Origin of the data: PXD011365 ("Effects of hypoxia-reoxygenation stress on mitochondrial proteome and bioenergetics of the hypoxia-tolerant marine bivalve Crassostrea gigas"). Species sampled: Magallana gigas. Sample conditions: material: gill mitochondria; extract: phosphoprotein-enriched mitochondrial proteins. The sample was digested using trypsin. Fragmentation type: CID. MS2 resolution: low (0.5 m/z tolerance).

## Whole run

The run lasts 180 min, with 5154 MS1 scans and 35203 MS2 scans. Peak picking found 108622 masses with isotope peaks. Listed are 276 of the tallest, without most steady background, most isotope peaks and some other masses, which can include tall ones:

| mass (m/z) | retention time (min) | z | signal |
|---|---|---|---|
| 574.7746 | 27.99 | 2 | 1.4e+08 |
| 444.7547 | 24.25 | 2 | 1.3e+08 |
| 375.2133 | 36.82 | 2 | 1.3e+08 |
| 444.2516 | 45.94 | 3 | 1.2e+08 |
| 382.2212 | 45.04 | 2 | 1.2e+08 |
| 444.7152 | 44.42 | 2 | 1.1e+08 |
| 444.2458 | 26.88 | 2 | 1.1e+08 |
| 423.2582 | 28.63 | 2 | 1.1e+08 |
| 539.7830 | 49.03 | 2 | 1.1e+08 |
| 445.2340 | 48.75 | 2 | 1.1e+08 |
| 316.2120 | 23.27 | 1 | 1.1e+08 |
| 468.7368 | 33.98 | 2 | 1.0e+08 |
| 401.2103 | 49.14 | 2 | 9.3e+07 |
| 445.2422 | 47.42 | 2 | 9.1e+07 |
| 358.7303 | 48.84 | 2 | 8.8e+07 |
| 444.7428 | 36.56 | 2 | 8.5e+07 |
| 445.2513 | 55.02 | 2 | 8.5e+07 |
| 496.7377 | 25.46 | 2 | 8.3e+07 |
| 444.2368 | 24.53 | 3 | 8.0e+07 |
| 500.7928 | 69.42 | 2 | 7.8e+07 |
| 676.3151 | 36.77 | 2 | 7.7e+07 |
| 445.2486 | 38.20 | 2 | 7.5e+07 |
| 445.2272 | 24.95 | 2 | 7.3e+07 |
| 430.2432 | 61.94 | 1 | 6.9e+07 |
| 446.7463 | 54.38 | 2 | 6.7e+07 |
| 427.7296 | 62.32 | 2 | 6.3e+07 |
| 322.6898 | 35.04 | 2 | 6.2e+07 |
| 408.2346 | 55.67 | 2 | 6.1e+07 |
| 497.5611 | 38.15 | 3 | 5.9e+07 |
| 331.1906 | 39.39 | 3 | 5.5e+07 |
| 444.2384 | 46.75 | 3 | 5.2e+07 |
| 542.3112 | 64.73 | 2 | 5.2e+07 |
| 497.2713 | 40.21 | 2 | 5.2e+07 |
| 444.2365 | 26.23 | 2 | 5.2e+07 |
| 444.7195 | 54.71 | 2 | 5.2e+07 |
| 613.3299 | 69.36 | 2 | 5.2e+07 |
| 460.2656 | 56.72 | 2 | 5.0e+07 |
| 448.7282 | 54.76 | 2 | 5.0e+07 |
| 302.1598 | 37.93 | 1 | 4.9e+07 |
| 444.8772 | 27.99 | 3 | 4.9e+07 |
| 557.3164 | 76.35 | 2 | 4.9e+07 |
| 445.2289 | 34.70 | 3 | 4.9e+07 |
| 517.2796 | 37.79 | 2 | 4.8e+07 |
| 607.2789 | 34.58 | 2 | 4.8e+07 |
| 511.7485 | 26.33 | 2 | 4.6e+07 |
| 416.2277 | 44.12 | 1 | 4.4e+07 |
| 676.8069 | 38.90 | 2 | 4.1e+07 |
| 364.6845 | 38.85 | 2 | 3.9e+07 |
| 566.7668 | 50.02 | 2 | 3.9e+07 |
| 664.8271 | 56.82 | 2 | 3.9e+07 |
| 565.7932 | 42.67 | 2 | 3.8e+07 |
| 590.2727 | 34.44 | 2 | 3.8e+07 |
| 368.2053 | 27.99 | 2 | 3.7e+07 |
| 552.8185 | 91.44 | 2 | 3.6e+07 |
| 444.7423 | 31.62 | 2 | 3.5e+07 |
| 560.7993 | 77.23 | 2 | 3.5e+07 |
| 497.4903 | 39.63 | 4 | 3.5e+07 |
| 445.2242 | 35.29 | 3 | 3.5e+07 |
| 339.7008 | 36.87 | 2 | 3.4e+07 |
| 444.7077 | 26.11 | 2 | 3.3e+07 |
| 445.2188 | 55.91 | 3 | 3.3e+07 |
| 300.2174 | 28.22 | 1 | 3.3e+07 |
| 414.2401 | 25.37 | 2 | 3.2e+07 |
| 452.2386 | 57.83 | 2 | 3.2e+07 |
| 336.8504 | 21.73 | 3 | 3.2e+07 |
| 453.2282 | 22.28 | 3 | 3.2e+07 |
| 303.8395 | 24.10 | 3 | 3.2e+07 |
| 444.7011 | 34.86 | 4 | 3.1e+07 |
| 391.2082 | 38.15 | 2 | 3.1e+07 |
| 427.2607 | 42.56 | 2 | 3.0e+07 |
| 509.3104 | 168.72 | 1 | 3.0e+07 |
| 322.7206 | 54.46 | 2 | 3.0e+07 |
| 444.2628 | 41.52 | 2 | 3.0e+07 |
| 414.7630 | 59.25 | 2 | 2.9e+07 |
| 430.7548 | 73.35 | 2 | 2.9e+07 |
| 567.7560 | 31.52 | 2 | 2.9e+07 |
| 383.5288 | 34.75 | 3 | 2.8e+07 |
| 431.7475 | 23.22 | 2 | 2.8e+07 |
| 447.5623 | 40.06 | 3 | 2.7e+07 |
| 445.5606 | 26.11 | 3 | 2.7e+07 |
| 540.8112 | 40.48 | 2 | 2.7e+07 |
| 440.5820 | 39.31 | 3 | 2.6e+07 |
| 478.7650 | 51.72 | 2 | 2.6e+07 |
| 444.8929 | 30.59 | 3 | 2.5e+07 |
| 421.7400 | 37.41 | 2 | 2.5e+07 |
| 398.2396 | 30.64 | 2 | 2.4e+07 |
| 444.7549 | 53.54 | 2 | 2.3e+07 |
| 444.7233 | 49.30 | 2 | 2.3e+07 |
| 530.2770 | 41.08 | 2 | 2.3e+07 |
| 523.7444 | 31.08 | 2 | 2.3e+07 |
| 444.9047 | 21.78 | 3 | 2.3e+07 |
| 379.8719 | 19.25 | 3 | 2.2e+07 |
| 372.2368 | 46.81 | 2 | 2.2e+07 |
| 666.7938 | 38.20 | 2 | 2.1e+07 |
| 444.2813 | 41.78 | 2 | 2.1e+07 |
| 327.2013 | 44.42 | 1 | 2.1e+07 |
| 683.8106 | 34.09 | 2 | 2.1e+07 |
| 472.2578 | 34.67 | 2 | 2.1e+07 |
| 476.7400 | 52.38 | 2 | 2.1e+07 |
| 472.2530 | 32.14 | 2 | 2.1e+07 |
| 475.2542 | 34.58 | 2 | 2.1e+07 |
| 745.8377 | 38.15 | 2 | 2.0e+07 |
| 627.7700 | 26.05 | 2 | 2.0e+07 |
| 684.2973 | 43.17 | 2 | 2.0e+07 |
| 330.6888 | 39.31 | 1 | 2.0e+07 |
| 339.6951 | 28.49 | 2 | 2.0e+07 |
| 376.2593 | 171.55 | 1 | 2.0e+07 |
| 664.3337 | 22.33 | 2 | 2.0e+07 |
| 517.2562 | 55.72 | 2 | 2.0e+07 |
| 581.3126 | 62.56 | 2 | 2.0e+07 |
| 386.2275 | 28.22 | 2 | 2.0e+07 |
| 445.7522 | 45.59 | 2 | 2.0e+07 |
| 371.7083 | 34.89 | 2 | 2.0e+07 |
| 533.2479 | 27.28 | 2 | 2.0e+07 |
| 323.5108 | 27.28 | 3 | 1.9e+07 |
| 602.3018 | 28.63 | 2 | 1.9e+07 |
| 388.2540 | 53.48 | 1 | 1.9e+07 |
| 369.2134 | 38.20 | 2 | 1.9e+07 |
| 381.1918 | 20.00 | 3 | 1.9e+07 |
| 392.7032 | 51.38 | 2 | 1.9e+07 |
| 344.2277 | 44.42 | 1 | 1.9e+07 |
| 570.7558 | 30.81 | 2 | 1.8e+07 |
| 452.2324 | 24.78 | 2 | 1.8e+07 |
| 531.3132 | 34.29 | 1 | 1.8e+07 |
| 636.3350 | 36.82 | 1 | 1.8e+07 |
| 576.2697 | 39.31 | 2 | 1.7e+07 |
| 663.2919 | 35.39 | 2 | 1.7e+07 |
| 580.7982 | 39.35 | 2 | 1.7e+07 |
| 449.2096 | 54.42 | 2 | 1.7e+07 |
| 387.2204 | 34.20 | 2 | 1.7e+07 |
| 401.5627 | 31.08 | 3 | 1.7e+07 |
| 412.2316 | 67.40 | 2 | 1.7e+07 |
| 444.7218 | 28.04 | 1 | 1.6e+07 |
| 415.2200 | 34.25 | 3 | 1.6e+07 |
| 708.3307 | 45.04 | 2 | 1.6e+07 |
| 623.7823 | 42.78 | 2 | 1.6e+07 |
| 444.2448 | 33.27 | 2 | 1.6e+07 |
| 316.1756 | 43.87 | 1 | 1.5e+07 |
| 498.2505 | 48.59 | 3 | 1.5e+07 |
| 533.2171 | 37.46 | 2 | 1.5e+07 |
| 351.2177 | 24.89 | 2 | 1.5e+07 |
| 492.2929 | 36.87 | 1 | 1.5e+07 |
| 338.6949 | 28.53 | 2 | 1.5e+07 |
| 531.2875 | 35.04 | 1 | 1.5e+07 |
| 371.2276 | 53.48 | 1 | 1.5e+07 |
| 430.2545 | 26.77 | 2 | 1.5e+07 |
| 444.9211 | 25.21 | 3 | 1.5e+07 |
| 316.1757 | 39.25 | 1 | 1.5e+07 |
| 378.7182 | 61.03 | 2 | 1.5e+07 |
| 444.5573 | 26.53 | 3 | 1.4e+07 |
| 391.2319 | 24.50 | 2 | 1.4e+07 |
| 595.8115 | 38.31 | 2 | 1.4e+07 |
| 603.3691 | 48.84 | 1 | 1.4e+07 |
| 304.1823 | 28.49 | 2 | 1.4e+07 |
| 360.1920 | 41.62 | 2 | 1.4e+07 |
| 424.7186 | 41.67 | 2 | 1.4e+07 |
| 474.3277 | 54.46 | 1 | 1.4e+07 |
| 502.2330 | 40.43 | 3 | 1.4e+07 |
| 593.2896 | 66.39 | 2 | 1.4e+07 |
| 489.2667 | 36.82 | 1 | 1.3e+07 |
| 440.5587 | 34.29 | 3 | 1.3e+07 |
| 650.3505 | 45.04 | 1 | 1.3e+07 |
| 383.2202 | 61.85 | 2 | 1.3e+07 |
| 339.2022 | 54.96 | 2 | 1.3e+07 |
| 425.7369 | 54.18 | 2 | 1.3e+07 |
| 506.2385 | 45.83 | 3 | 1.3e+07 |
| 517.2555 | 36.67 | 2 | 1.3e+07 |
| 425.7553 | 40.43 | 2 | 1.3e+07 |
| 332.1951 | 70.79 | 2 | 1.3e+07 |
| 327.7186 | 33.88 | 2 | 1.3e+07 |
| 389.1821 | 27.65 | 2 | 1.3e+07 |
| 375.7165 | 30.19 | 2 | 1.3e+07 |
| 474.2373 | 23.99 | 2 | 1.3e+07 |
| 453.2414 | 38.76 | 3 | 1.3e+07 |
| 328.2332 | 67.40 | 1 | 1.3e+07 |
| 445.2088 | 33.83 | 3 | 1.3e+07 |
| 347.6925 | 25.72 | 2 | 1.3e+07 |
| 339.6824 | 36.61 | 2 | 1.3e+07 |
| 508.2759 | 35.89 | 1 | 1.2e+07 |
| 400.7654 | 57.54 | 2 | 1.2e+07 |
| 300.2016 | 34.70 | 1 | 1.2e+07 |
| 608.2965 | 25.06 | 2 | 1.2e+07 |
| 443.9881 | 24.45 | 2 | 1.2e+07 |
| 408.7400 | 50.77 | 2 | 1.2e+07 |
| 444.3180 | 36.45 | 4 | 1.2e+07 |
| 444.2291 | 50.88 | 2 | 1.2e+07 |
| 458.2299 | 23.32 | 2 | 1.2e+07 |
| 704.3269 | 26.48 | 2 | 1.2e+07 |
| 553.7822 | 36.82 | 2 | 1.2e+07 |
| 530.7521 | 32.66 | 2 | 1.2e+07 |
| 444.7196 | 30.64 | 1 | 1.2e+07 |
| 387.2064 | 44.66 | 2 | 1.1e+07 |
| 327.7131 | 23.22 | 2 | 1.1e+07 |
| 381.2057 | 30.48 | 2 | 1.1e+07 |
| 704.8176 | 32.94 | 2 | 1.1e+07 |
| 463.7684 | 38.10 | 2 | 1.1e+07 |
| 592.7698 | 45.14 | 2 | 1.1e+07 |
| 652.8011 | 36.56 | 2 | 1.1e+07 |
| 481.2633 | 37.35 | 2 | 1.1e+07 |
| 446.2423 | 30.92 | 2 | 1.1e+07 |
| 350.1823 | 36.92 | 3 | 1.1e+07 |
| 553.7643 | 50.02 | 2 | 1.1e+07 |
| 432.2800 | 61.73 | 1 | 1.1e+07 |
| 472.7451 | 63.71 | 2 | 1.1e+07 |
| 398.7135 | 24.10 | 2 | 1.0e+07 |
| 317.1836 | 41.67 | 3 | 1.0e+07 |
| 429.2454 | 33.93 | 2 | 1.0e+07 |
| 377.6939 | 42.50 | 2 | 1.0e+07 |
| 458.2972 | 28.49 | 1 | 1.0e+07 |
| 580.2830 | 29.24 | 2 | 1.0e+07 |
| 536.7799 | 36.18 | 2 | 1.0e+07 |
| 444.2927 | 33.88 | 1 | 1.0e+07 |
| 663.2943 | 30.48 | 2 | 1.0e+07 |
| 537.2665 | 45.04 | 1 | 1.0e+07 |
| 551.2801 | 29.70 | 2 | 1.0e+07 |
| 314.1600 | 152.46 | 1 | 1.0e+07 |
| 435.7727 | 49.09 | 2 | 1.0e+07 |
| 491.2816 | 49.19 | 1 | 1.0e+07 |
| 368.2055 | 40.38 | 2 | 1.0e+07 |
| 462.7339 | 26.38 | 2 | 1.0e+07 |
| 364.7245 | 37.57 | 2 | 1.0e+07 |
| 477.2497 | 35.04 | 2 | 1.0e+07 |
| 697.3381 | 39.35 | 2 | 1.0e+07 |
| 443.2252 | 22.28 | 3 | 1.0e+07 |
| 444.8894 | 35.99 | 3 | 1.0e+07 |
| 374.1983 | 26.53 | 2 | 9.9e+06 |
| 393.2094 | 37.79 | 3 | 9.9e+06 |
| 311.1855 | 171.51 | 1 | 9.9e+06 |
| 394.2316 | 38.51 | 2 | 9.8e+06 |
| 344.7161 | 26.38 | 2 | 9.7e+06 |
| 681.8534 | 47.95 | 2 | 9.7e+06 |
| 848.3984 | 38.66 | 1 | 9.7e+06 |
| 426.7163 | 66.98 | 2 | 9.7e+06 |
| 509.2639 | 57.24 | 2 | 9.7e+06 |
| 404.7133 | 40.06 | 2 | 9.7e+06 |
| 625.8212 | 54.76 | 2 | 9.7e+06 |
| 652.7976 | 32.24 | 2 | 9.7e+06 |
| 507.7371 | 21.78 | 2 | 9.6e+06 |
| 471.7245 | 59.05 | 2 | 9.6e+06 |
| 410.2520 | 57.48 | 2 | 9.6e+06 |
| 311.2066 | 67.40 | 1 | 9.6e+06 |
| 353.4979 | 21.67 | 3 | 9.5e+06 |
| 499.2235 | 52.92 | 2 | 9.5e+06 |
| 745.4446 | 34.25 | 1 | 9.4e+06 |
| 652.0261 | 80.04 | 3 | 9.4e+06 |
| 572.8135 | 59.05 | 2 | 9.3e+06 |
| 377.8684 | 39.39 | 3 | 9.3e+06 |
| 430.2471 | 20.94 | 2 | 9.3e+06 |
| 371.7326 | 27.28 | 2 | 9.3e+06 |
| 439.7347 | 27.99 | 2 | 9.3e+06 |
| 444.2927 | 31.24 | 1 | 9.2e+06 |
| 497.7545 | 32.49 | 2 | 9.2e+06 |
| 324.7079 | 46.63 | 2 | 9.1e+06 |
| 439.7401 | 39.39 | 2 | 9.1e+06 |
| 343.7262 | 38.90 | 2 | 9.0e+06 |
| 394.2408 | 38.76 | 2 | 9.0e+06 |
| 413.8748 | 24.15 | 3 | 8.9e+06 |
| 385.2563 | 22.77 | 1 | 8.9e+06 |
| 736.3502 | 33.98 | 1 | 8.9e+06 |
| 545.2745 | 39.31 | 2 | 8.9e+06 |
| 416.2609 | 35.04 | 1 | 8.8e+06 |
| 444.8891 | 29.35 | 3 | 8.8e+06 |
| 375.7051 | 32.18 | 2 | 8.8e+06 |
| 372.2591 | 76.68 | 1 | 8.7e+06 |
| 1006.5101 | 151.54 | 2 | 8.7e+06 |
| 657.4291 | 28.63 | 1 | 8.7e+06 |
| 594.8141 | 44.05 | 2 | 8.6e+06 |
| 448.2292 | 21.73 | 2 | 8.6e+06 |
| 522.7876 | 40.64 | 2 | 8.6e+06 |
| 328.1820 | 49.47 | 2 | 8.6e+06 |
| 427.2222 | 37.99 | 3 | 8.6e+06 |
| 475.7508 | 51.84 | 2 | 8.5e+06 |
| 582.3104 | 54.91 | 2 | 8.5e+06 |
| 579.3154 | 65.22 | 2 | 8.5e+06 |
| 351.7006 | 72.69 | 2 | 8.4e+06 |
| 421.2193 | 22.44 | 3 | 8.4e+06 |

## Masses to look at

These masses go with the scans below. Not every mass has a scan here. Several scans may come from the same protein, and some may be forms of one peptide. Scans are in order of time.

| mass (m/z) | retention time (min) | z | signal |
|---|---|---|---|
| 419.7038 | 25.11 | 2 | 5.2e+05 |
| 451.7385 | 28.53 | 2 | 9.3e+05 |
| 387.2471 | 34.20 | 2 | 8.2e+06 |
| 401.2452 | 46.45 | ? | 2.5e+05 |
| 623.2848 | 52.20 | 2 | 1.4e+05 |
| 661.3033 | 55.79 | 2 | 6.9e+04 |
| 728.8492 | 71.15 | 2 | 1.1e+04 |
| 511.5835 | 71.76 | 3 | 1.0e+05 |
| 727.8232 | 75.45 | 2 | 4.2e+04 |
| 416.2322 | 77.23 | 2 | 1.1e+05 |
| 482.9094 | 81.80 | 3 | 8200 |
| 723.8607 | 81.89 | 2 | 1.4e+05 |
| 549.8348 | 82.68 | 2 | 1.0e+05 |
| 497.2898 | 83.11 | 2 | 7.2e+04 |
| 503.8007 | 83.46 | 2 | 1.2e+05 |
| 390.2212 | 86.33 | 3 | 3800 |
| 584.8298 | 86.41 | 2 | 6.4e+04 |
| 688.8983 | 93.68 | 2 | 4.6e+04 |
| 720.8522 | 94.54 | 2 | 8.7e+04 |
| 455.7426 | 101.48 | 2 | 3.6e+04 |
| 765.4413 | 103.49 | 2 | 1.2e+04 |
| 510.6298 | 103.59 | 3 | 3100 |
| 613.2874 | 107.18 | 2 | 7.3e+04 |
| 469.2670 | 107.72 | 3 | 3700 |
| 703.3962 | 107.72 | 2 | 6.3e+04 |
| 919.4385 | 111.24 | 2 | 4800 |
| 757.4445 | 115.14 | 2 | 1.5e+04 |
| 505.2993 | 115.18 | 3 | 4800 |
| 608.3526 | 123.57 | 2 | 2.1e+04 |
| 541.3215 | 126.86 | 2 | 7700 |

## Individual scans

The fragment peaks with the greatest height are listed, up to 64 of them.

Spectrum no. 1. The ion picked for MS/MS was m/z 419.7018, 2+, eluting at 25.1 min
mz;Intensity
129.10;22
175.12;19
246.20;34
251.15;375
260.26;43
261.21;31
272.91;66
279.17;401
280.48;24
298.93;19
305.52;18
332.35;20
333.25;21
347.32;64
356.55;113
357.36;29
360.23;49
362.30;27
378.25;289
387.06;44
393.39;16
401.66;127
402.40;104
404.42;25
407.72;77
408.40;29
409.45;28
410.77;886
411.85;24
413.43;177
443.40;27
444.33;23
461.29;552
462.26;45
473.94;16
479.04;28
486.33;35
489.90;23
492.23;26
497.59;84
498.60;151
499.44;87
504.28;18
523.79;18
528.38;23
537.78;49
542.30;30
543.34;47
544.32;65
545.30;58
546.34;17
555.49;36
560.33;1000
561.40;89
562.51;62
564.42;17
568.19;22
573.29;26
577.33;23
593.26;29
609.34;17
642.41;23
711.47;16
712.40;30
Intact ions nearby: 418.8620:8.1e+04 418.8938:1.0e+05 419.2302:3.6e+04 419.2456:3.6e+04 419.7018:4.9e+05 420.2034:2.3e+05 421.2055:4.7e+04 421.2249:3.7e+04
Sequence: unassigned

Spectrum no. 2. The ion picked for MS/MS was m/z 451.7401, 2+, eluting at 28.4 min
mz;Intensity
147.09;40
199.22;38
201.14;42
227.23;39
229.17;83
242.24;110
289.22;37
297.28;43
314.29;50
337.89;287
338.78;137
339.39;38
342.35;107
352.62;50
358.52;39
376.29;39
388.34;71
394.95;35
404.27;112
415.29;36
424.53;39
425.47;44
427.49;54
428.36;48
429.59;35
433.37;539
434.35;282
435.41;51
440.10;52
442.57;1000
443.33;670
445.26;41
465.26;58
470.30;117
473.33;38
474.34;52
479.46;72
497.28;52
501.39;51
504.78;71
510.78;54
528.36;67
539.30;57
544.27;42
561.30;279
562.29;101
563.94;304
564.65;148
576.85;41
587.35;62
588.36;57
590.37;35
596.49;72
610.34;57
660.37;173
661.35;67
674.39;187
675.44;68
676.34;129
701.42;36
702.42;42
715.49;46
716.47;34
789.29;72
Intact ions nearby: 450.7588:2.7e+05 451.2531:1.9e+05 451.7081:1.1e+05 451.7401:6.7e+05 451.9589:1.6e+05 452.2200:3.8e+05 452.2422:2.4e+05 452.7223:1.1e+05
Sequence: IDIQGSGGR (low, 50%); alternatively LDIQGSGGR (low, 50%)
From: Ig-like domain-containing protein (A0A8W8P2V7, Magallana gigas)
Peak assignments, taking the likeliest candidate: a2 (201.14), b2 (229.17), y3 (289.22), a3 (314.29), y7++ (337.89), b3 (342.35), y4 (376.29), y5-H2O (415.29), y5 (433.37), precursor-H2O++ (442.57), b4 (470.30), y6-NH3 (544.27), y6 (561.30), y6 isotope (562.29), y7 (674.39), y7 isotope (675.44)

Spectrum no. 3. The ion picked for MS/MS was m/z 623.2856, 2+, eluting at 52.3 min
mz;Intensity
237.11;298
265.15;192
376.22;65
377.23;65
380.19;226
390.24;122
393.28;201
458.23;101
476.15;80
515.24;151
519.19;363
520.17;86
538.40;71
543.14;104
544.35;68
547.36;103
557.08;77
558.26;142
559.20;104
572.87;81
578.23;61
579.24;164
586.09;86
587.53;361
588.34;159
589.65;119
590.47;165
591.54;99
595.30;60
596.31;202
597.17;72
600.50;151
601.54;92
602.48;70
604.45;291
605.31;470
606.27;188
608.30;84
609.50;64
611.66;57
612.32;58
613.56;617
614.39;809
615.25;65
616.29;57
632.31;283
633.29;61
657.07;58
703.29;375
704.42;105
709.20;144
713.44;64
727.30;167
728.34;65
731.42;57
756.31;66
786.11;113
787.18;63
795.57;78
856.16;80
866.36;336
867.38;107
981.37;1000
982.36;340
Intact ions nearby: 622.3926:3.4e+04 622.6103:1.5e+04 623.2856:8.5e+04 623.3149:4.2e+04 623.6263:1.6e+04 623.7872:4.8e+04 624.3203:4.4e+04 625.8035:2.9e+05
Sequence: TYDYAIENEK (very high, 99%)
From: FBA domain-containing protein (A0A8W8M235, Magallana gigas)
Peak assignments: a2 (237.11), b2 (265.15), b3 (380.19), y3 (390.24), a4 (515.24), y4 (519.19), y4 isotope (520.17), b4 (543.14), y9++ (572.87), b5-H2O (596.31), b5-H2O isotope (597.17), precursor-H2O++ (614.39), y5 (632.31), y5 isotope (633.29), y6 (703.29), y6 isotope (704.42), b6-H2O (709.20), b6 (727.30), b6 isotope (728.34), y7 (866.36), y7 isotope (867.38), y8 (981.37), y8 isotope (982.36)

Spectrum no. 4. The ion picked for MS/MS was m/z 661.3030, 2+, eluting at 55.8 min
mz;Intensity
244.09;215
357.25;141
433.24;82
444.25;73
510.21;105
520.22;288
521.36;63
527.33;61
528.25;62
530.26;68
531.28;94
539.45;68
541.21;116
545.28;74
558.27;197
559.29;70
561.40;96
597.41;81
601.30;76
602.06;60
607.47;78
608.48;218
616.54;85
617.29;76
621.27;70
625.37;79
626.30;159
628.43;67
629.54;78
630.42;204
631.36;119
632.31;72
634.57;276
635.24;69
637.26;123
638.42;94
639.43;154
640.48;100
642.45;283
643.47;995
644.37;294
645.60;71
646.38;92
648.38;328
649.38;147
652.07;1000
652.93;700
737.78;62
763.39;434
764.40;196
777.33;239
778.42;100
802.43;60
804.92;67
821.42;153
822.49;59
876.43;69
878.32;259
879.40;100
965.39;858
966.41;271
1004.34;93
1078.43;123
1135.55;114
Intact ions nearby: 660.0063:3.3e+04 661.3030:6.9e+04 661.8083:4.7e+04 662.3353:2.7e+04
Sequence: WGISTEQSDNGK (very high, 99%)
From: FBA domain-containing protein (A0A8W8M235, Magallana gigas)
Peak assignments: b2 (244.09), b3 (357.25), y4 (433.24), b4 (444.25), y5 (520.22), y5 isotope (521.36), b5-H2O (527.33), b5-NH3 (528.25), b5 (545.28), y6 (648.38), y6 isotope (649.38), precursor-H2O++ (652.07), y7 (777.33), y7 isotope (778.42), b7 (802.43), y8 (878.32), y8 isotope (879.40), y9 (965.39), y9 isotope (966.41), b9 (1004.34), y10 (1078.43), y11 (1135.55)

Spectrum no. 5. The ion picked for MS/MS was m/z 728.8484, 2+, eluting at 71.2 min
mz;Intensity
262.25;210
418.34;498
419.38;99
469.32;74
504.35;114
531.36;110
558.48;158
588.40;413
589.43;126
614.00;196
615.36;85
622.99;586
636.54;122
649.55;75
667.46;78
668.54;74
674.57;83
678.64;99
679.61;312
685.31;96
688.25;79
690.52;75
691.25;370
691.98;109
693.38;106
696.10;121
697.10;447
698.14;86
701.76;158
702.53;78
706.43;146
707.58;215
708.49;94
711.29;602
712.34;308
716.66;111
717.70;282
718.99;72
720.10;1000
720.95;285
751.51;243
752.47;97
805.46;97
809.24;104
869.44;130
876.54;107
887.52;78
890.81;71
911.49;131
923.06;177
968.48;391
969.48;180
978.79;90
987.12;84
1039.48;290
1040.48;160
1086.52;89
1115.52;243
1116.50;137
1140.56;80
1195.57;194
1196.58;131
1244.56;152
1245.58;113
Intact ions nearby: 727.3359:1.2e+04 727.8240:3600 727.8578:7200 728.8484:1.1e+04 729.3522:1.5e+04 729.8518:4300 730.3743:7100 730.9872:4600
Sequence: VLEM[Oxidation]GC[Carbamidomethyl]YGLGVSR (very high, 99%)
From: Probable proline--tRNA ligase, mitochondrial (A0A8W8IJU0, Magallana gigas)
Peak assignments: y2 (262.25), y4 (418.34), y4 isotope (419.38), y5 (531.36), y10++ (558.48), y6 (588.40), y6 isotope (589.43), y11++ (622.99), y12++ (679.61), b6-H2O (688.25), b6 (706.43), precursor-H2O++ (720.10), y7 (751.51), y7 isotope (752.47), b7 (869.44), y8 (911.49), y9 (968.48), y9 isotope (969.48), b9 (1039.48), b9 isotope (1040.48), y10 (1115.52), y10 isotope (1116.50), b11 (1195.57), b11 isotope (1196.58), y11 (1244.56), y11 isotope (1245.58)

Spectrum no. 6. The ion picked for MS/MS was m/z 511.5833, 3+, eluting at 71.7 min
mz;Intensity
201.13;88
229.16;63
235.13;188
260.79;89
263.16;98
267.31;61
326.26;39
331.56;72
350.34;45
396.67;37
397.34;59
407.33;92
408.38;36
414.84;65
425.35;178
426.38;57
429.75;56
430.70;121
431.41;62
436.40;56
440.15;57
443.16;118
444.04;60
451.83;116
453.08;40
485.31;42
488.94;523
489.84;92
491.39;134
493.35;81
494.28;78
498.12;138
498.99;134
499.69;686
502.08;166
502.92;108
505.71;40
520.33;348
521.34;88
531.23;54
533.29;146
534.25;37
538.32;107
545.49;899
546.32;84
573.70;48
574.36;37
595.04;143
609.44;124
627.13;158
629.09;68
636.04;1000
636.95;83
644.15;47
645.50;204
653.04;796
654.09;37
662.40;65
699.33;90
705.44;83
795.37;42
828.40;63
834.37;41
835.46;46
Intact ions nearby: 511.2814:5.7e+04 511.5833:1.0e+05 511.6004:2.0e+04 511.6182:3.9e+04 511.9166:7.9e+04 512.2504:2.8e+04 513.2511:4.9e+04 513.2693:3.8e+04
Sequence: none found

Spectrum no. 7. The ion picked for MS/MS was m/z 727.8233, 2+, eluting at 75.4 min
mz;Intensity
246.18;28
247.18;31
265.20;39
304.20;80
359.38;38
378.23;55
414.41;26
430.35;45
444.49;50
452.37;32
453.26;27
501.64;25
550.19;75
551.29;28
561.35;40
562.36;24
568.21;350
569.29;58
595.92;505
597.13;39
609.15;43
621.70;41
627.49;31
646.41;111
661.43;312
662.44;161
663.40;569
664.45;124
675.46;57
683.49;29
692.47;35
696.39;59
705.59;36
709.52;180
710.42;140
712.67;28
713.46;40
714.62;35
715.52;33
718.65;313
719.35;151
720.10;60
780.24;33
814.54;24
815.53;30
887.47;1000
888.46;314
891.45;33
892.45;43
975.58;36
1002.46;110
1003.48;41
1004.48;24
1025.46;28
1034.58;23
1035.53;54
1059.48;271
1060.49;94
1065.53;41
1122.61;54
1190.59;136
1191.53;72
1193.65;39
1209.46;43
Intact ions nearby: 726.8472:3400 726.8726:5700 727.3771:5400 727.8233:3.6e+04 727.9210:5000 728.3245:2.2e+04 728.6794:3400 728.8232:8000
Sequence: YTMGDPDNMAIAR (very high, 99%)
From: ER membrane protein complex subunit 2 (CGI_10008852, K1PWC3, Magallana gigas)
Peak assignments: y2 (246.18), b2-H2O (247.18), b2 (265.20), y3 (359.38), b3-H2O (378.23), y4 (430.35), b5-H2O (550.19), b5-H2O isotope (551.29), y5 (561.35), b5 (568.21), b5 isotope (569.29), y11++ (595.92), y12++ (646.41), y6 (675.46), precursor-H2O++ (718.65), b7 (780.24), y8 (887.47), y8 isotope (888.46), y9 (1002.46), y9 isotope (1003.48), b9 (1025.46), y10 (1059.48), y10 isotope (1060.49), y11 (1190.59), b11 (1209.46)

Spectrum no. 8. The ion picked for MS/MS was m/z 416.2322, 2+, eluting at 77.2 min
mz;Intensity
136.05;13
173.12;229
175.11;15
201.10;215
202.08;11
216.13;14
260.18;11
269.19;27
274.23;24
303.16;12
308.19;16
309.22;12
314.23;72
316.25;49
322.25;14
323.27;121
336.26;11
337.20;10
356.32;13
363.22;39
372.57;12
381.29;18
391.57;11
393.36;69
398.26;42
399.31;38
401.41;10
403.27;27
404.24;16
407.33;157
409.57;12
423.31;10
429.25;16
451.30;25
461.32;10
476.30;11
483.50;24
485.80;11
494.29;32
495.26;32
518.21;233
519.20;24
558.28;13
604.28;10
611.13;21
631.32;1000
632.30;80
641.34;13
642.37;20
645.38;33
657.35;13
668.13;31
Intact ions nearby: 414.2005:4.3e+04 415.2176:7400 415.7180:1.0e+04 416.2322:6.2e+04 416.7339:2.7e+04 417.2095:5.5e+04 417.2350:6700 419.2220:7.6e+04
Sequence: SLLDEVR (high, 85%); alternatively SIIDEVR (very low, 10%)
From: FBA domain-containing protein (A0A8W8M235, Magallana gigas)
Peak assignments, taking the likeliest candidate: a2 (173.12), b2 (201.10), y2 (274.23), b3 (314.23), y5++ (316.25), y3 (403.27), precursor-H2O++ (407.33), y4 (518.21), y4 isotope (519.20), y5 (631.32), y5 isotope (632.30)

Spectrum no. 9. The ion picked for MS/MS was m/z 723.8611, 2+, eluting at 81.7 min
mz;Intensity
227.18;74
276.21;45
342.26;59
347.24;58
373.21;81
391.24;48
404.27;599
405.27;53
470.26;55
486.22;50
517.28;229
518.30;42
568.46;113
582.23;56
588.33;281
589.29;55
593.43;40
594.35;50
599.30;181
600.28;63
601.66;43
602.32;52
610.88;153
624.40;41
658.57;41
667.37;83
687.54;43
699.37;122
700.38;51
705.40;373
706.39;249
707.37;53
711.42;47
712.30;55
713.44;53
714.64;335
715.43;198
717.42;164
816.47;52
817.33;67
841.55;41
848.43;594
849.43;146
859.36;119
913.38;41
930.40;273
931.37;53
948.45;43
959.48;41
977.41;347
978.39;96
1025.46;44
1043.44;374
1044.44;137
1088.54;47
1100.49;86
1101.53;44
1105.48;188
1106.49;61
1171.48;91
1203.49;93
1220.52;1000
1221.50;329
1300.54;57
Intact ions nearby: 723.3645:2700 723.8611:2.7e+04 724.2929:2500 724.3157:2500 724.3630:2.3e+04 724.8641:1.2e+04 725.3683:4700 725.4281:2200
Sequence: IIDQEMEAIGAEK (very high, 99%)
From: Probable proline--tRNA ligase, mitochondrial (A0A8W8IJU0, Magallana gigas)
Peak assignments: b2 (227.18), y2 (276.21), b3 (342.26), y3 (347.24), y4 (404.27), y4 isotope (405.27), b4 (470.26), y5 (517.28), y5 isotope (518.30), b5-NH3 (582.23), y6 (588.33), y6 isotope (589.29), b5 (599.30), b5 isotope (600.28), y11++ (610.88), y12++ (667.37), y7-H2O (699.37), b6-H2O (712.30), precursor-H2O++ (714.64), y7 (717.42), y8 (848.43), y8 isotope (849.43), b7 (859.36), b8-NH3 (913.38), b8 (930.40), b8 isotope (931.37), y9-H2O (959.48), y9 (977.41), y9 isotope (978.39), b9-H2O (1025.46), b9 (1043.44), b9 isotope (1044.44), y10-NH3 (1088.54), b10 (1100.49), b10 isotope (1101.53), y10 (1105.48), y10 isotope (1106.49), b11 (1171.48), y11-NH3 (1203.49), y11 (1220.52), y11 isotope (1221.50), b12 (1300.54)

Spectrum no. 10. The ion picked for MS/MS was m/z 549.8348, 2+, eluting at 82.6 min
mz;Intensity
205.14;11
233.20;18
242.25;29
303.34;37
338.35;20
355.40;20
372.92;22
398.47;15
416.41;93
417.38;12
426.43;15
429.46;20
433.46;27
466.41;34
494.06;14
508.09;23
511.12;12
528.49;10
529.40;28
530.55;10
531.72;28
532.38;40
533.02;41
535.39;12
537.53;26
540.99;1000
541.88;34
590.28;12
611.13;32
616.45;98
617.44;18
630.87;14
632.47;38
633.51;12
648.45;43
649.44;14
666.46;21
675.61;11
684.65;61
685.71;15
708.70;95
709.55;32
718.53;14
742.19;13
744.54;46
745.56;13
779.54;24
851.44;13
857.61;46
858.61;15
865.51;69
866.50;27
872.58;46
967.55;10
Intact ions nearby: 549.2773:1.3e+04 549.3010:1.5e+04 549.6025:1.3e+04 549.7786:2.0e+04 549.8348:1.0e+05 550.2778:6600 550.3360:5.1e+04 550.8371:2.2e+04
Sequence: QLLQSIIQR (very high, 99%)
From: Tumor necrosis factor alpha-induced protein 8 (A0A8W8HY50, Magallana gigas)
Peak assignments: b2 (242.25), y2 (303.34), b3-NH3 (338.35), b3 (355.40), y6++ (372.92), y3 (416.41), y3 isotope (417.38), y7++ (429.46), b4-NH3 (466.41), y4 (529.40), y4 isotope (530.55), precursor-H2O++ (540.99), y5 (616.45), y5 isotope (617.44), b6-NH3 (666.46), y6 (744.54), y6 isotope (745.56), b7-NH3 (779.54), y7 (857.61), y7 isotope (858.61)

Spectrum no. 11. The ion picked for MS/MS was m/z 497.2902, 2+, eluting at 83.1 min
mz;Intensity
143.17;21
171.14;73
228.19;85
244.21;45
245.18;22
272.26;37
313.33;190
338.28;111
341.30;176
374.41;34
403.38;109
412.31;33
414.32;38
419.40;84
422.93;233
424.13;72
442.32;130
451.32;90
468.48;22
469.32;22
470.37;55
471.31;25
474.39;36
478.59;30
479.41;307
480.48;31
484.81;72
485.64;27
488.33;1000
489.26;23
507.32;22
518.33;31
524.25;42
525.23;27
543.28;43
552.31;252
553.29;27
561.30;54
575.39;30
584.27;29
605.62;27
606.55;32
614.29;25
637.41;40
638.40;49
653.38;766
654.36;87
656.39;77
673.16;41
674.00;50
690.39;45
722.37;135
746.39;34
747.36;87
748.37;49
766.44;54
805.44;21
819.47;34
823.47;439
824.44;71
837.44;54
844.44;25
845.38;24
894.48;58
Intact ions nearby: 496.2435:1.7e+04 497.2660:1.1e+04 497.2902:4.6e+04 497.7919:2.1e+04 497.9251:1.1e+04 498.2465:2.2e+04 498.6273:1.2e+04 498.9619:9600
Sequence: GLGLTTLYR (very high, 99%)
From: Band 7 domain-containing protein (A0A8W8KLJ8, Magallana gigas)
Peak assignments: a2 (143.17), b2 (171.14), b3 (228.19), a4 (313.33), y2 (338.28), b4 (341.30), y7-H2O++ (403.38), y7++ (412.31), a5 (414.32), b5 (442.32), y3 (451.32), precursor-H2O++ (488.33), b6 (543.28), y4 (552.31), y4 isotope (553.29), b7-H2O (638.40), y5 (653.38), y5 isotope (654.36), b7 (656.39), y6 (766.44), y7-H2O (805.44), b8 (819.47), y7 (823.47), y7 isotope (824.44)

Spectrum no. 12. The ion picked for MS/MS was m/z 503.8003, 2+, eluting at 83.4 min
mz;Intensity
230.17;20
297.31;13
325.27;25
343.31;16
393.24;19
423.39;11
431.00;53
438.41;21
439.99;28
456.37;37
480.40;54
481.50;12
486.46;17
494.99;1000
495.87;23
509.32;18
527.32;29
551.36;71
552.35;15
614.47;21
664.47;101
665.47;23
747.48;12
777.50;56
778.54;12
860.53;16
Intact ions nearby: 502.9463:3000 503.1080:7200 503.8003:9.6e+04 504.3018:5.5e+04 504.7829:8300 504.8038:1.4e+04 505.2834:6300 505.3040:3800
Sequence: AGTILAGYLK (very high, 99%)
From: Sodium/glucose cotransporter (Q5QGY5, Magallana gigas)
Peak assignments: b3 (230.17), b4-H2O (325.27), b5-H2O (438.41), y8++ (439.99), b5 (456.37), y4 (480.40), y4 isotope (481.50), precursor-H2O++ (494.99), b6-H2O (509.32), b6 (527.32), y5 (551.36), y5 isotope (552.35), y6 (664.47), y6 isotope (665.47), b8 (747.48), y7 (777.50), y7 isotope (778.54)

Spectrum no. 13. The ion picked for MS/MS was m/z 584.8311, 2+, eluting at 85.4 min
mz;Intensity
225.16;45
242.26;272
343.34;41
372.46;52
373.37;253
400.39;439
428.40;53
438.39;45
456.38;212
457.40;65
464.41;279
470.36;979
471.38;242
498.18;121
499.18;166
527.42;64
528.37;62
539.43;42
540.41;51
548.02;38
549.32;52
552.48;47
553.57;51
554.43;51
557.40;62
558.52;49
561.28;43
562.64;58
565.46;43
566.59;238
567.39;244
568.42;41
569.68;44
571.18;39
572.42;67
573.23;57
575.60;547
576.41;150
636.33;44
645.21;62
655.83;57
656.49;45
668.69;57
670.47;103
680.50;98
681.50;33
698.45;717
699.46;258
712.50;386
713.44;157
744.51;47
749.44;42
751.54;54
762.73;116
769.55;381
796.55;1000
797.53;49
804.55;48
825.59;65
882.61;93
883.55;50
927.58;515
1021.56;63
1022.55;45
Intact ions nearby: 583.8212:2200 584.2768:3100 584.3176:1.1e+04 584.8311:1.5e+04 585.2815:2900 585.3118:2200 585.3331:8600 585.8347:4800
Sequence: IQMPSLVPQR (very high, 99%)
From: Probable proline--tRNA ligase, mitochondrial (A0A8W8IJU0, Magallana gigas)
Peak assignments: b2-NH3 (225.16), b2 (242.26), b3 (373.37), y3 (400.39), y8++ (464.41), b4 (470.36), b4 isotope (471.38), b5-H2O (539.43), b5-NH3 (540.41), b5 (557.40), precursor-H2O++ (575.60), b6 (670.47), b7-H2O (751.54), b7 (769.55), y7 (796.55), y7 isotope (797.53), y8 (927.58)

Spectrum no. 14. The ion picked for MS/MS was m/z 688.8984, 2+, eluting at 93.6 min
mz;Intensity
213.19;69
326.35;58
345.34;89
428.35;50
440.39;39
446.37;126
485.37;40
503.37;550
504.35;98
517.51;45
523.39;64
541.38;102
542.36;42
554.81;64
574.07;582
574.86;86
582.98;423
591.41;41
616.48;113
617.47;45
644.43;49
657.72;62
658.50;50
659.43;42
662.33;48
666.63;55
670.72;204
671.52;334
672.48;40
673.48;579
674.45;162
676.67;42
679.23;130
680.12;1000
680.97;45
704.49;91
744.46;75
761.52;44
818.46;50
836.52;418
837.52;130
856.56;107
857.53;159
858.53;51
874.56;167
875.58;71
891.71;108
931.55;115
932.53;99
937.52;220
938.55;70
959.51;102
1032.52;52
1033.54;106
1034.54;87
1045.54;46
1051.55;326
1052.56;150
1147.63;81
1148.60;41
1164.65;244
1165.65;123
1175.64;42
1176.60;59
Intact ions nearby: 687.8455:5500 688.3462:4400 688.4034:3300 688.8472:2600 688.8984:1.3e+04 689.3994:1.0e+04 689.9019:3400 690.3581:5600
Sequence: VIINTYGIGTGLR (very high, 99%)
From: VWFA domain-containing protein (A0A8W8MZW5, Magallana gigas)
Peak assignments: b2 (213.19), b3 (326.35), y3 (345.34), y4-H2O (428.35), b4 (440.39), y4 (446.37), y5-H2O (485.37), y5 (503.37), y5 isotope (504.35), b5-H2O (523.39), b5 (541.38), b5 isotope (542.36), y11-H2O++ (574.07), y11++ (582.98), y6 (616.48), y6 isotope (617.47), y7 (673.48), y7 isotope (674.45), precursor-H2O++ (680.12), b6 (704.49), b7-NH3 (744.46), b7 (761.52), y8-H2O (818.46), y8 (836.52), y8 isotope (837.52), b8-H2O (856.56), b8-NH3 (857.53), b8-NH3 isotope (858.53), b8 (874.56), b8 isotope (875.58), b9 (931.55), y9 (937.52), y9 isotope (938.55), b10 (1032.52), y10-H2O (1033.54), y10 (1051.55), y10 isotope (1052.56), y11-NH3 (1147.63), y11-NH3 isotope (1148.60), y11 (1164.65), y11 isotope (1165.65)

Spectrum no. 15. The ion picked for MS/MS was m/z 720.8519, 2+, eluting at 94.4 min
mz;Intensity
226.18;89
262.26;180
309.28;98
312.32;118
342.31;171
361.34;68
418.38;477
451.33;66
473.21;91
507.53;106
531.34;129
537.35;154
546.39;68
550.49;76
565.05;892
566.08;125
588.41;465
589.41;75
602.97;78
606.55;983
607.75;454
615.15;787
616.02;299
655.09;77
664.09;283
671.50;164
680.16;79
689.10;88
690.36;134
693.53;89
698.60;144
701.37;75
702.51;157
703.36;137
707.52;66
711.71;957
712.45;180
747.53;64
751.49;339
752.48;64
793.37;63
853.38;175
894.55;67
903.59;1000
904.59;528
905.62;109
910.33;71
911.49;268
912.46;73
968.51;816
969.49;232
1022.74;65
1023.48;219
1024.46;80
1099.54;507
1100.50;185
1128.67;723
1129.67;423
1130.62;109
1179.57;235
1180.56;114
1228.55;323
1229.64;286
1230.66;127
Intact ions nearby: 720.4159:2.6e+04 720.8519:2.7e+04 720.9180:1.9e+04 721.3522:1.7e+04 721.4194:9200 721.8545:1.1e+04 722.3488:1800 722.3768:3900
Compared with scan 5, this peptide measures about 15.99 Da lighter. The peaks in common include scan 5's y2, y4, y5, y6, y7, y8 and y9. Shifted by that mass: that scan's b6 to 690.36, b7 to 853.38, b9 to 1023.48, b11 to 1179.57, y10 to 1099.54.
Sequence: VLEMGC[Carbamidomethyl]YGLGVSR (very high, 99%)
From: Probable proline--tRNA ligase, mitochondrial (A0A8W8IJU0, Magallana gigas)
Peak assignments: y2 (262.26), b3 (342.31), y3 (361.34), y4 (418.38), b4 (473.21), y5 (531.34), y10++ (550.49), y6 (588.41), y6 isotope (589.41), y11++ (615.15), y12++ (671.50), b6 (690.36), precursor-H2O++ (711.71), y7 (751.49), y7 isotope (752.48), b7 (853.38), y8-NH3 (894.55), b8 (910.33), y8 (911.49), y8 isotope (912.46), y9 (968.51), y9 isotope (969.49), b9 (1023.48), b9 isotope (1024.46), y10 (1099.54), y10 isotope (1100.50), b11 (1179.57), b11 isotope (1180.56), y11 (1228.55), y11 isotope (1229.64)

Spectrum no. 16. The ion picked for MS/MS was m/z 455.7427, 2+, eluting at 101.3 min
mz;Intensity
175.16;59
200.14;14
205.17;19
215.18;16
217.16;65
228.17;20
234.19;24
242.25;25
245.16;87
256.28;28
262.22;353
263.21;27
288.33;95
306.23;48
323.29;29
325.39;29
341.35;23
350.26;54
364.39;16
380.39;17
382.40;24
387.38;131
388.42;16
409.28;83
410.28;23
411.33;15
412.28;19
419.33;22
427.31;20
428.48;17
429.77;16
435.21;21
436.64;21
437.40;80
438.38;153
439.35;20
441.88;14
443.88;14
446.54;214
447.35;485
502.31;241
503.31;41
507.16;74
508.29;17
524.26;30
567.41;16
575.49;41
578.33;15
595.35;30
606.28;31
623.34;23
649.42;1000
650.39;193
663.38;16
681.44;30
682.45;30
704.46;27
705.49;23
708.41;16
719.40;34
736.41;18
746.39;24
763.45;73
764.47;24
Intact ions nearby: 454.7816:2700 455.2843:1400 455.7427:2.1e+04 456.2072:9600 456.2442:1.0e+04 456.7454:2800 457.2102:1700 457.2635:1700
Sequence: FNFDVLR (very high, 99%)
From: L-ascorbate oxidase (A0A8W8NRE0, Magallana gigas)
Peak assignments: y1 (175.16), a2 (234.19), b2-NH3 (245.16), b2 (262.22), y2 (288.33), y3 (387.38), y3 isotope (388.42), b3 (409.28), b3 isotope (410.28), precursor-H2O++ (446.54), y4 (502.31), y4 isotope (503.31), b4-NH3 (507.16), b4-NH3 isotope (508.29), b4 (524.26), a5 (595.35), b5-NH3 (606.28), b5 (623.34), y5 (649.42), y5 isotope (650.39), b6-NH3 (719.40), y6-NH3 (746.39), y6 (763.45), y6 isotope (764.47)

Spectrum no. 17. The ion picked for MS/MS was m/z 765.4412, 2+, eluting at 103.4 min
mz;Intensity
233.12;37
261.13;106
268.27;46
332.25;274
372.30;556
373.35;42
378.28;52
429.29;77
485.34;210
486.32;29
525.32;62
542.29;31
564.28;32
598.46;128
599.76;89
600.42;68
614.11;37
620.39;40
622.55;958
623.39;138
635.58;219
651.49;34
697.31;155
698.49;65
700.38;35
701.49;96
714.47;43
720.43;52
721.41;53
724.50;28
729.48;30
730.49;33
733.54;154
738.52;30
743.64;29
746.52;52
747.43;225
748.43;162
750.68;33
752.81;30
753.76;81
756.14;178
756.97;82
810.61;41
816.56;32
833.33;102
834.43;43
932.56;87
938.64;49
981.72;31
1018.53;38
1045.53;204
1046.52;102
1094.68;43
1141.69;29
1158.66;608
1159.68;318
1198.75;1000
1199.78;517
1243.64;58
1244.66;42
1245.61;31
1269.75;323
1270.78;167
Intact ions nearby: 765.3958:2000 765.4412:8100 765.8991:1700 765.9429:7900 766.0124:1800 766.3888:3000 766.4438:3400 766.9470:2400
Sequence: M[Oxidation]IAPYQIVIIPQK (very high, 99%)
From: Probable proline--tRNA ligase, mitochondrial (A0A8W8IJU0, Magallana gigas)
Peak assignments: a2 (233.12), b2 (261.13), b3 (332.25), y3 (372.30), y3 isotope (373.35), b4 (429.29), y4 (485.34), y4 isotope (486.32), a5 (564.28), y5 (598.46), y10++ (599.76), y11++ (635.58), y6 (697.31), y6 isotope (698.49), b6 (720.43), y7 (810.61), b7-NH3 (816.56), b7 (833.33), b7 isotope (834.43), b8 (932.56), y8 (938.64), b9 (1045.53), b9 isotope (1046.52), b10-NH3 (1141.69), b10 (1158.66), b10 isotope (1159.68), y10 (1198.75), y10 isotope (1199.78), y11 (1269.75), y11 isotope (1270.78)

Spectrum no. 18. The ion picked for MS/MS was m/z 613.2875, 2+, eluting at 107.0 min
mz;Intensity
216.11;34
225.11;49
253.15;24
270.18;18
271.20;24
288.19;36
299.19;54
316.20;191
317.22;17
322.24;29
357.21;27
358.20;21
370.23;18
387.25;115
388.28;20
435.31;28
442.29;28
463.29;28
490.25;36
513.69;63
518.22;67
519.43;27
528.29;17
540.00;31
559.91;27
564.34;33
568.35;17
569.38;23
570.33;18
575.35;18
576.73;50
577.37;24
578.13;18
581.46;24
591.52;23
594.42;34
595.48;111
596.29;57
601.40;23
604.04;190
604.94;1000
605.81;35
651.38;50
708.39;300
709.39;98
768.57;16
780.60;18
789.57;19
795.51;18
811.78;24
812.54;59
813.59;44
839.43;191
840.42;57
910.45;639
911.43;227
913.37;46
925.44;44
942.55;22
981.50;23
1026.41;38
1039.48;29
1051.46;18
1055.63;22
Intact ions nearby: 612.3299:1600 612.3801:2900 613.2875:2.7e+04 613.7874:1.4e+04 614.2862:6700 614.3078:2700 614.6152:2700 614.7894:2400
Sequence: WEAMGSELFR (very high, 99%)
From: Probable proline--tRNA ligase, mitochondrial (A0A8W8IJU0, Magallana gigas)
Peak assignments: a2 (288.19), b2 (316.20), y2 (322.24), b3 (387.25), b3 isotope (388.28), y3 (435.31), a4 (490.25), b4 (518.22), y4 (564.34), precursor-H2O++ (604.04), y5 (651.38), y6 (708.39), y6 isotope (709.39), y7 (839.43), y7 isotope (840.42), y8 (910.45), y8 isotope (911.43), y9 (1039.48), b9 (1051.46)

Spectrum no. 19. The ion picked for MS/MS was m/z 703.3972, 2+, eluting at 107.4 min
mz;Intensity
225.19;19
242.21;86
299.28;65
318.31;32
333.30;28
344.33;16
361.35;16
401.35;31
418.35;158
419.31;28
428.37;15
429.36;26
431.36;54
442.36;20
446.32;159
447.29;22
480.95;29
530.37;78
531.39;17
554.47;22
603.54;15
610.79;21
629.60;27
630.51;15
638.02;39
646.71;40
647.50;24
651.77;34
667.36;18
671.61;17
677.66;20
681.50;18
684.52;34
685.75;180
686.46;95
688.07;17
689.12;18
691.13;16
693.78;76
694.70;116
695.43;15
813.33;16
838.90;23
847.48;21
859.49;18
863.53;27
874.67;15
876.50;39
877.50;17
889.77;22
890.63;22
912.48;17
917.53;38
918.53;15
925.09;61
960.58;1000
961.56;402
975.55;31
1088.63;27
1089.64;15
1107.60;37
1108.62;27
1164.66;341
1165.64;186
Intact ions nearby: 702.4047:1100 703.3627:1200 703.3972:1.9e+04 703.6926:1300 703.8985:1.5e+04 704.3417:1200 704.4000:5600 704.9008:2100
Sequence: LQGFPYAVVIGNK (very high, 99%)
From: Probable proline--tRNA ligase, mitochondrial (A0A8W8IJU0, Magallana gigas)
Peak assignments: b2 (242.21), b3 (299.28), y3 (318.31), a4 (418.35), b4-NH3 (429.36), y4 (431.36), b4 (446.32), b4 isotope (447.29), y9++ (480.95), y5 (530.37), y5 isotope (531.39), y10++ (554.47), precursor-H2O++ (694.70), y8 (863.53), b8 (876.50), b8 isotope (877.50), y9 (960.58), y9 isotope (961.56), b9 (975.55), b10 (1088.63), y10 (1107.60), y10 isotope (1108.62), y11 (1164.66), y11 isotope (1165.64)

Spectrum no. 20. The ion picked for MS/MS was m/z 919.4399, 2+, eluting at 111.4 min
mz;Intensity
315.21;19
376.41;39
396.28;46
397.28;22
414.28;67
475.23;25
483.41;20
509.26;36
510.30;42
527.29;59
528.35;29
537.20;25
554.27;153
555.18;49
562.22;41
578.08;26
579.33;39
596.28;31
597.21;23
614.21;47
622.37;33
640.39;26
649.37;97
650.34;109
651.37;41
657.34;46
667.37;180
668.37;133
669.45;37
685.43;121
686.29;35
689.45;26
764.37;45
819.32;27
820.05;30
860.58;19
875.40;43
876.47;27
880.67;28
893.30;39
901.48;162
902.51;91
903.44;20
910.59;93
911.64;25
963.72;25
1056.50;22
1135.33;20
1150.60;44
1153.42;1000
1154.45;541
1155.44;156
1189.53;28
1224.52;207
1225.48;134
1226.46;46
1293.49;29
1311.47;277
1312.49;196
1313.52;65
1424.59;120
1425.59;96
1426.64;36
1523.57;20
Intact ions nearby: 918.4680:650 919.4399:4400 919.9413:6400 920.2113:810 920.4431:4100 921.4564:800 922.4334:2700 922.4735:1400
Sequence: SLNVLSAPYEDSWGSGR (very high, 99%)
From: VWFA domain-containing protein (A0A8W8MZW5, Magallana gigas)
Peak assignments: b3 (315.21), b4-H2O (396.28), b4 (414.28), b5-H2O (509.26), b5-NH3 (510.30), b5 (527.29), y5 (562.22), b6-H2O (596.28), b6 (614.21), y6 (649.37), a7 (657.34), b7-H2O (667.37), b7 (685.43), b7 isotope (686.29), y15++ (819.32), y8-H2O (875.40), y8 (893.30), precursor-H2O++ (910.59), y10-H2O (1135.33), y10 (1153.42), y10 isotope (1154.45), b11 (1189.53), y11 (1224.52), y11 isotope (1225.48), y12-H2O (1293.49), y12 (1311.47), y12 isotope (1312.49), y13 (1424.59), y13 isotope (1425.59), y14 (1523.57)

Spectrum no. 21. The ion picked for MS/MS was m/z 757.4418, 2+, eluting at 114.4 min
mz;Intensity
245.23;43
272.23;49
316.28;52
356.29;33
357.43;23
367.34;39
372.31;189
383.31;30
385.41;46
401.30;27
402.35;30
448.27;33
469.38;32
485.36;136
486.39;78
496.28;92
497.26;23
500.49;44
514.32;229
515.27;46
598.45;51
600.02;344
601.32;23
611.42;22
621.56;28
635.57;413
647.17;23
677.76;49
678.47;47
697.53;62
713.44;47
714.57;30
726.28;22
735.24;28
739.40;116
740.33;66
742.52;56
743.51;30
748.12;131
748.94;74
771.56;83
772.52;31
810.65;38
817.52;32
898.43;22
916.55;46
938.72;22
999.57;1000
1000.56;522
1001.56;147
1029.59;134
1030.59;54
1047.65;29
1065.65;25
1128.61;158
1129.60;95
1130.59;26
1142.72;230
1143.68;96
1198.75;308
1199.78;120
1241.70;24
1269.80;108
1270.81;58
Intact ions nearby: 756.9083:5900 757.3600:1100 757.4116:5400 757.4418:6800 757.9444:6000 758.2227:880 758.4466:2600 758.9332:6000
Relative to scan 17, the neutral mass is about 16.00 Da lighter. Recurring here: scan 17's y5, y6, y7, y8, y10, y10++, y11 and y11++. Moved by the same mass: that scan's b2 to 245.23, b3 to 316.28, b7 to 817.52, b8 to 916.55, b9 to 1029.59.
Sequence: MIAPYQIVIIPQK (very high, 99%)
From: Probable proline--tRNA ligase, mitochondrial (A0A8W8IJU0, Magallana gigas)
Peak assignments: b2 (245.23), b3 (316.28), y3 (372.31), y4 (485.36), y5 (598.45), y10++ (600.02), y11++ (635.57), y6 (697.53), y7 (810.65), b7 (817.52), b8 (916.55), y8 (938.72), b9 (1029.59), b9 isotope (1030.59), b10 (1142.72), b10 isotope (1143.68), y10 (1198.75), y10 isotope (1199.78), y11 (1269.80), y11 isotope (1270.81)

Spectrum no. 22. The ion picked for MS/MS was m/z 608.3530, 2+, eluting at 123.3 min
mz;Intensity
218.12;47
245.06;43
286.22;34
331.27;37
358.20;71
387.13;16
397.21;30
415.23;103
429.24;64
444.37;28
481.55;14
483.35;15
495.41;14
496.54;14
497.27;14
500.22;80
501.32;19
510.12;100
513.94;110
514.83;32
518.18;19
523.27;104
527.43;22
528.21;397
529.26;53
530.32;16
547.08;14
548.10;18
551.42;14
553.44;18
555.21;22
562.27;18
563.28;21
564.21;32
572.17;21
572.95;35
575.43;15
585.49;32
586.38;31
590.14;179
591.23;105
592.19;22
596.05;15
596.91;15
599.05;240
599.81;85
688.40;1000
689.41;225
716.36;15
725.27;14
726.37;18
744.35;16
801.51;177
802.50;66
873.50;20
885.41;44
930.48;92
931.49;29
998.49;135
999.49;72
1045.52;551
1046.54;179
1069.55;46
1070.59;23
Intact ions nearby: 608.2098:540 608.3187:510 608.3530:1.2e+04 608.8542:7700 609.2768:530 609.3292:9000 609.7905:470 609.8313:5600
Sequence: AVDELPFLLAK (very high, 99%)
From: FBA domain-containing protein (A0A8W8M235, Magallana gigas)
Peak assignments: y2 (218.12), b3 (286.22), y3 (331.27), b4-H2O (397.21), b4 (415.23), y4 (444.37), a5 (500.22), b5-H2O (510.12), y9++ (523.27), b5 (528.21), b5 isotope (529.26), y10++ (572.95), precursor-H2O++ (599.05), y6 (688.40), y6 isotope (689.41), y7 (801.51), y7 isotope (802.50), b8 (885.41), y8 (930.48), y8 isotope (931.49), b9 (998.49), b9 isotope (999.49), y9 (1045.52), y9 isotope (1046.54), b10 (1069.55), b10 isotope (1070.59)

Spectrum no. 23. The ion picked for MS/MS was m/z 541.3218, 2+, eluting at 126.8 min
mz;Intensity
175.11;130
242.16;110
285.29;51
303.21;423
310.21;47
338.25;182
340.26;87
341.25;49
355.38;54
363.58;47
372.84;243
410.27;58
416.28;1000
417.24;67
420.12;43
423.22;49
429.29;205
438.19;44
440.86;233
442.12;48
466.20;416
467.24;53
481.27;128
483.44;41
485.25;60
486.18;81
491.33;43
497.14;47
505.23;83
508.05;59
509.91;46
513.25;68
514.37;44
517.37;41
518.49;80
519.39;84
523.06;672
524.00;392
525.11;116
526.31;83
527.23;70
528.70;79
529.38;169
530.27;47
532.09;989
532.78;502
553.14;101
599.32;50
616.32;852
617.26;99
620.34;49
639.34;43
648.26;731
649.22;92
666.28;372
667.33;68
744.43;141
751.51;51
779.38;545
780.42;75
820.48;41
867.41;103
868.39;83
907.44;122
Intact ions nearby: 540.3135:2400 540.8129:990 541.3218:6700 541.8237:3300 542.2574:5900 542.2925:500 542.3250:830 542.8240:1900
Against scan 10, the neutral mass is about 17.03 Da lighter. Recurring here: scan 10's y2, y3, y4, y5, y6, y6++ and y7++. Shifted by that mass: that scan's b3 to 338.25.
Sequence: [Gln->pyro-Glu]-QLLQSIIQR (very high, 99%)
From: Tumor necrosis factor alpha-induced protein 8 (A0A8W8HY50, Magallana gigas)
Peak assignments: y1 (175.11), y2 (303.21), a3 (310.21), b3 (338.25), y6++ (372.84), y3 (416.28), y3 isotope (417.24), y7++ (429.29), a4 (438.19), b4 (466.20), b4 isotope (467.24), y4 (529.38), y4 isotope (530.27), precursor-H2O++ (532.09), b5 (553.14), y5-NH3 (599.32), y5 (616.32), y5 isotope (617.26), b6-H2O (648.26), b6-H2O isotope (649.22), b6 (666.28), b6 isotope (667.33), y6 (744.43), b7 (779.38), b7 isotope (780.42), b8 (907.44)

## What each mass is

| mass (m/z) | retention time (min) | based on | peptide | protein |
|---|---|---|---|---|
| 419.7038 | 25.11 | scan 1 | unknown | - |
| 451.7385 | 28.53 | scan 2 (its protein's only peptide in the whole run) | IDIQGSGGR (I or L uncertain) | Ig-like domain-containing protein (A0A8W8P2V7) (rests on one peptide) |
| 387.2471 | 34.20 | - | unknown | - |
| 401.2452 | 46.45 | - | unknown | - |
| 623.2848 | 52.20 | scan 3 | TYDYAIENEK | FBA domain-containing protein (A0A8W8M235) |
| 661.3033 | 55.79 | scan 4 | WGISTEQSDNGK | FBA domain-containing protein (A0A8W8M235) |
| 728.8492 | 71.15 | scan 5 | VLEM[Oxidation]GC[Carbamidomethyl]YGLGVSR | Probable proline--tRNA ligase, mitochondrial (A0A8W8IJU0) |
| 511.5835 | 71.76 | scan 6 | unknown | - |
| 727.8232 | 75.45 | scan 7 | YTMGDPDNMAIAR | ER membrane protein complex subunit 2 (K1PWC3) |
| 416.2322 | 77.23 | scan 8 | SLLDEVR | FBA domain-containing protein (A0A8W8M235) |
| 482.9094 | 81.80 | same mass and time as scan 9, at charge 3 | IIDQEMEAIGAEK | Probable proline--tRNA ligase, mitochondrial (A0A8W8IJU0) |
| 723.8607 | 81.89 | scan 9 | IIDQEMEAIGAEK | Probable proline--tRNA ligase, mitochondrial (A0A8W8IJU0) |
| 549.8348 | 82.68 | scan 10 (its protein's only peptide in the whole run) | QLLQSIIQR | Tumor necrosis factor alpha-induced protein 8 (A0A8W8HY50) (rests on one peptide) |
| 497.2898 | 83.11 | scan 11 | GLGLTTLYR | Band 7 domain-containing protein (A0A8W8KLJ8) |
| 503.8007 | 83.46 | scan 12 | AGTILAGYLK | Sodium/glucose cotransporter (Q5QGY5) |
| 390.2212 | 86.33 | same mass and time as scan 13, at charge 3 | IQMPSLVPQR | Probable proline--tRNA ligase, mitochondrial (A0A8W8IJU0) |
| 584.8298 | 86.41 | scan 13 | IQMPSLVPQR | Probable proline--tRNA ligase, mitochondrial (A0A8W8IJU0) |
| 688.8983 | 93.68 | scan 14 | VIINTYGIGTGLR | VWFA domain-containing protein (A0A8W8MZW5) |
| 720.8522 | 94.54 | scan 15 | VLEMGC[Carbamidomethyl]YGLGVSR | Probable proline--tRNA ligase, mitochondrial (A0A8W8IJU0) |
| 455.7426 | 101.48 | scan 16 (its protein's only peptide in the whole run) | FNFDVLR | L-ascorbate oxidase (A0A8W8NRE0) (rests on one peptide) |
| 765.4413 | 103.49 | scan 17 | M[Oxidation]IAPYQIVIIPQK | Probable proline--tRNA ligase, mitochondrial (A0A8W8IJU0) |
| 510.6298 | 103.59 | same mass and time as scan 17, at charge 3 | M[Oxidation]IAPYQIVIIPQK | Probable proline--tRNA ligase, mitochondrial (A0A8W8IJU0) |
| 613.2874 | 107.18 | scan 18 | WEAMGSELFR | Probable proline--tRNA ligase, mitochondrial (A0A8W8IJU0) |
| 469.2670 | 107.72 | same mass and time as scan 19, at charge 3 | LQGFPYAVVIGNK | Probable proline--tRNA ligase, mitochondrial (A0A8W8IJU0) |
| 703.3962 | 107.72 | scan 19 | LQGFPYAVVIGNK | Probable proline--tRNA ligase, mitochondrial (A0A8W8IJU0) |
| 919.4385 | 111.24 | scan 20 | SLNVLSAPYEDSWGSGR | VWFA domain-containing protein (A0A8W8MZW5) |
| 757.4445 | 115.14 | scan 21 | MIAPYQIVIIPQK | Probable proline--tRNA ligase, mitochondrial (A0A8W8IJU0) |
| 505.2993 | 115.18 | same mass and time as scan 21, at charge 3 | MIAPYQIVIIPQK | Probable proline--tRNA ligase, mitochondrial (A0A8W8IJU0) |
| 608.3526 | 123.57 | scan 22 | AVDELPFLLAK | FBA domain-containing protein (A0A8W8M235) |
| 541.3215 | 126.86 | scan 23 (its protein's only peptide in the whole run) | [Gln->pyro-Glu]-QLLQSIIQR | Tumor necrosis factor alpha-induced protein 8 (A0A8W8HY50) (rests on one peptide) |

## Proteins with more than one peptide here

- Scans 3, 4, 8 and 22: 4 peptides of FBA domain-containing protein (A0A8W8M235, Magallana gigas). These scans cover residues 1293-1304, 1344-1353, 1712-1718 and 1854-1864 of its 2209 residues.
- Scans 5, 9, 13, 15, 17, 18, 19 and 21: 6 peptides of Probable proline--tRNA ligase, mitochondrial (A0A8W8IJU0, Magallana gigas). These scans cover residues 102-124, 132-141, 332-344, 364-376 and 424-436 of its 476 residues.
- Scans 14 and 20: 2 peptides of VWFA domain-containing protein (A0A8W8MZW5, Magallana gigas). These scans cover residues 357-369 and 741-757 of its 1122 residues.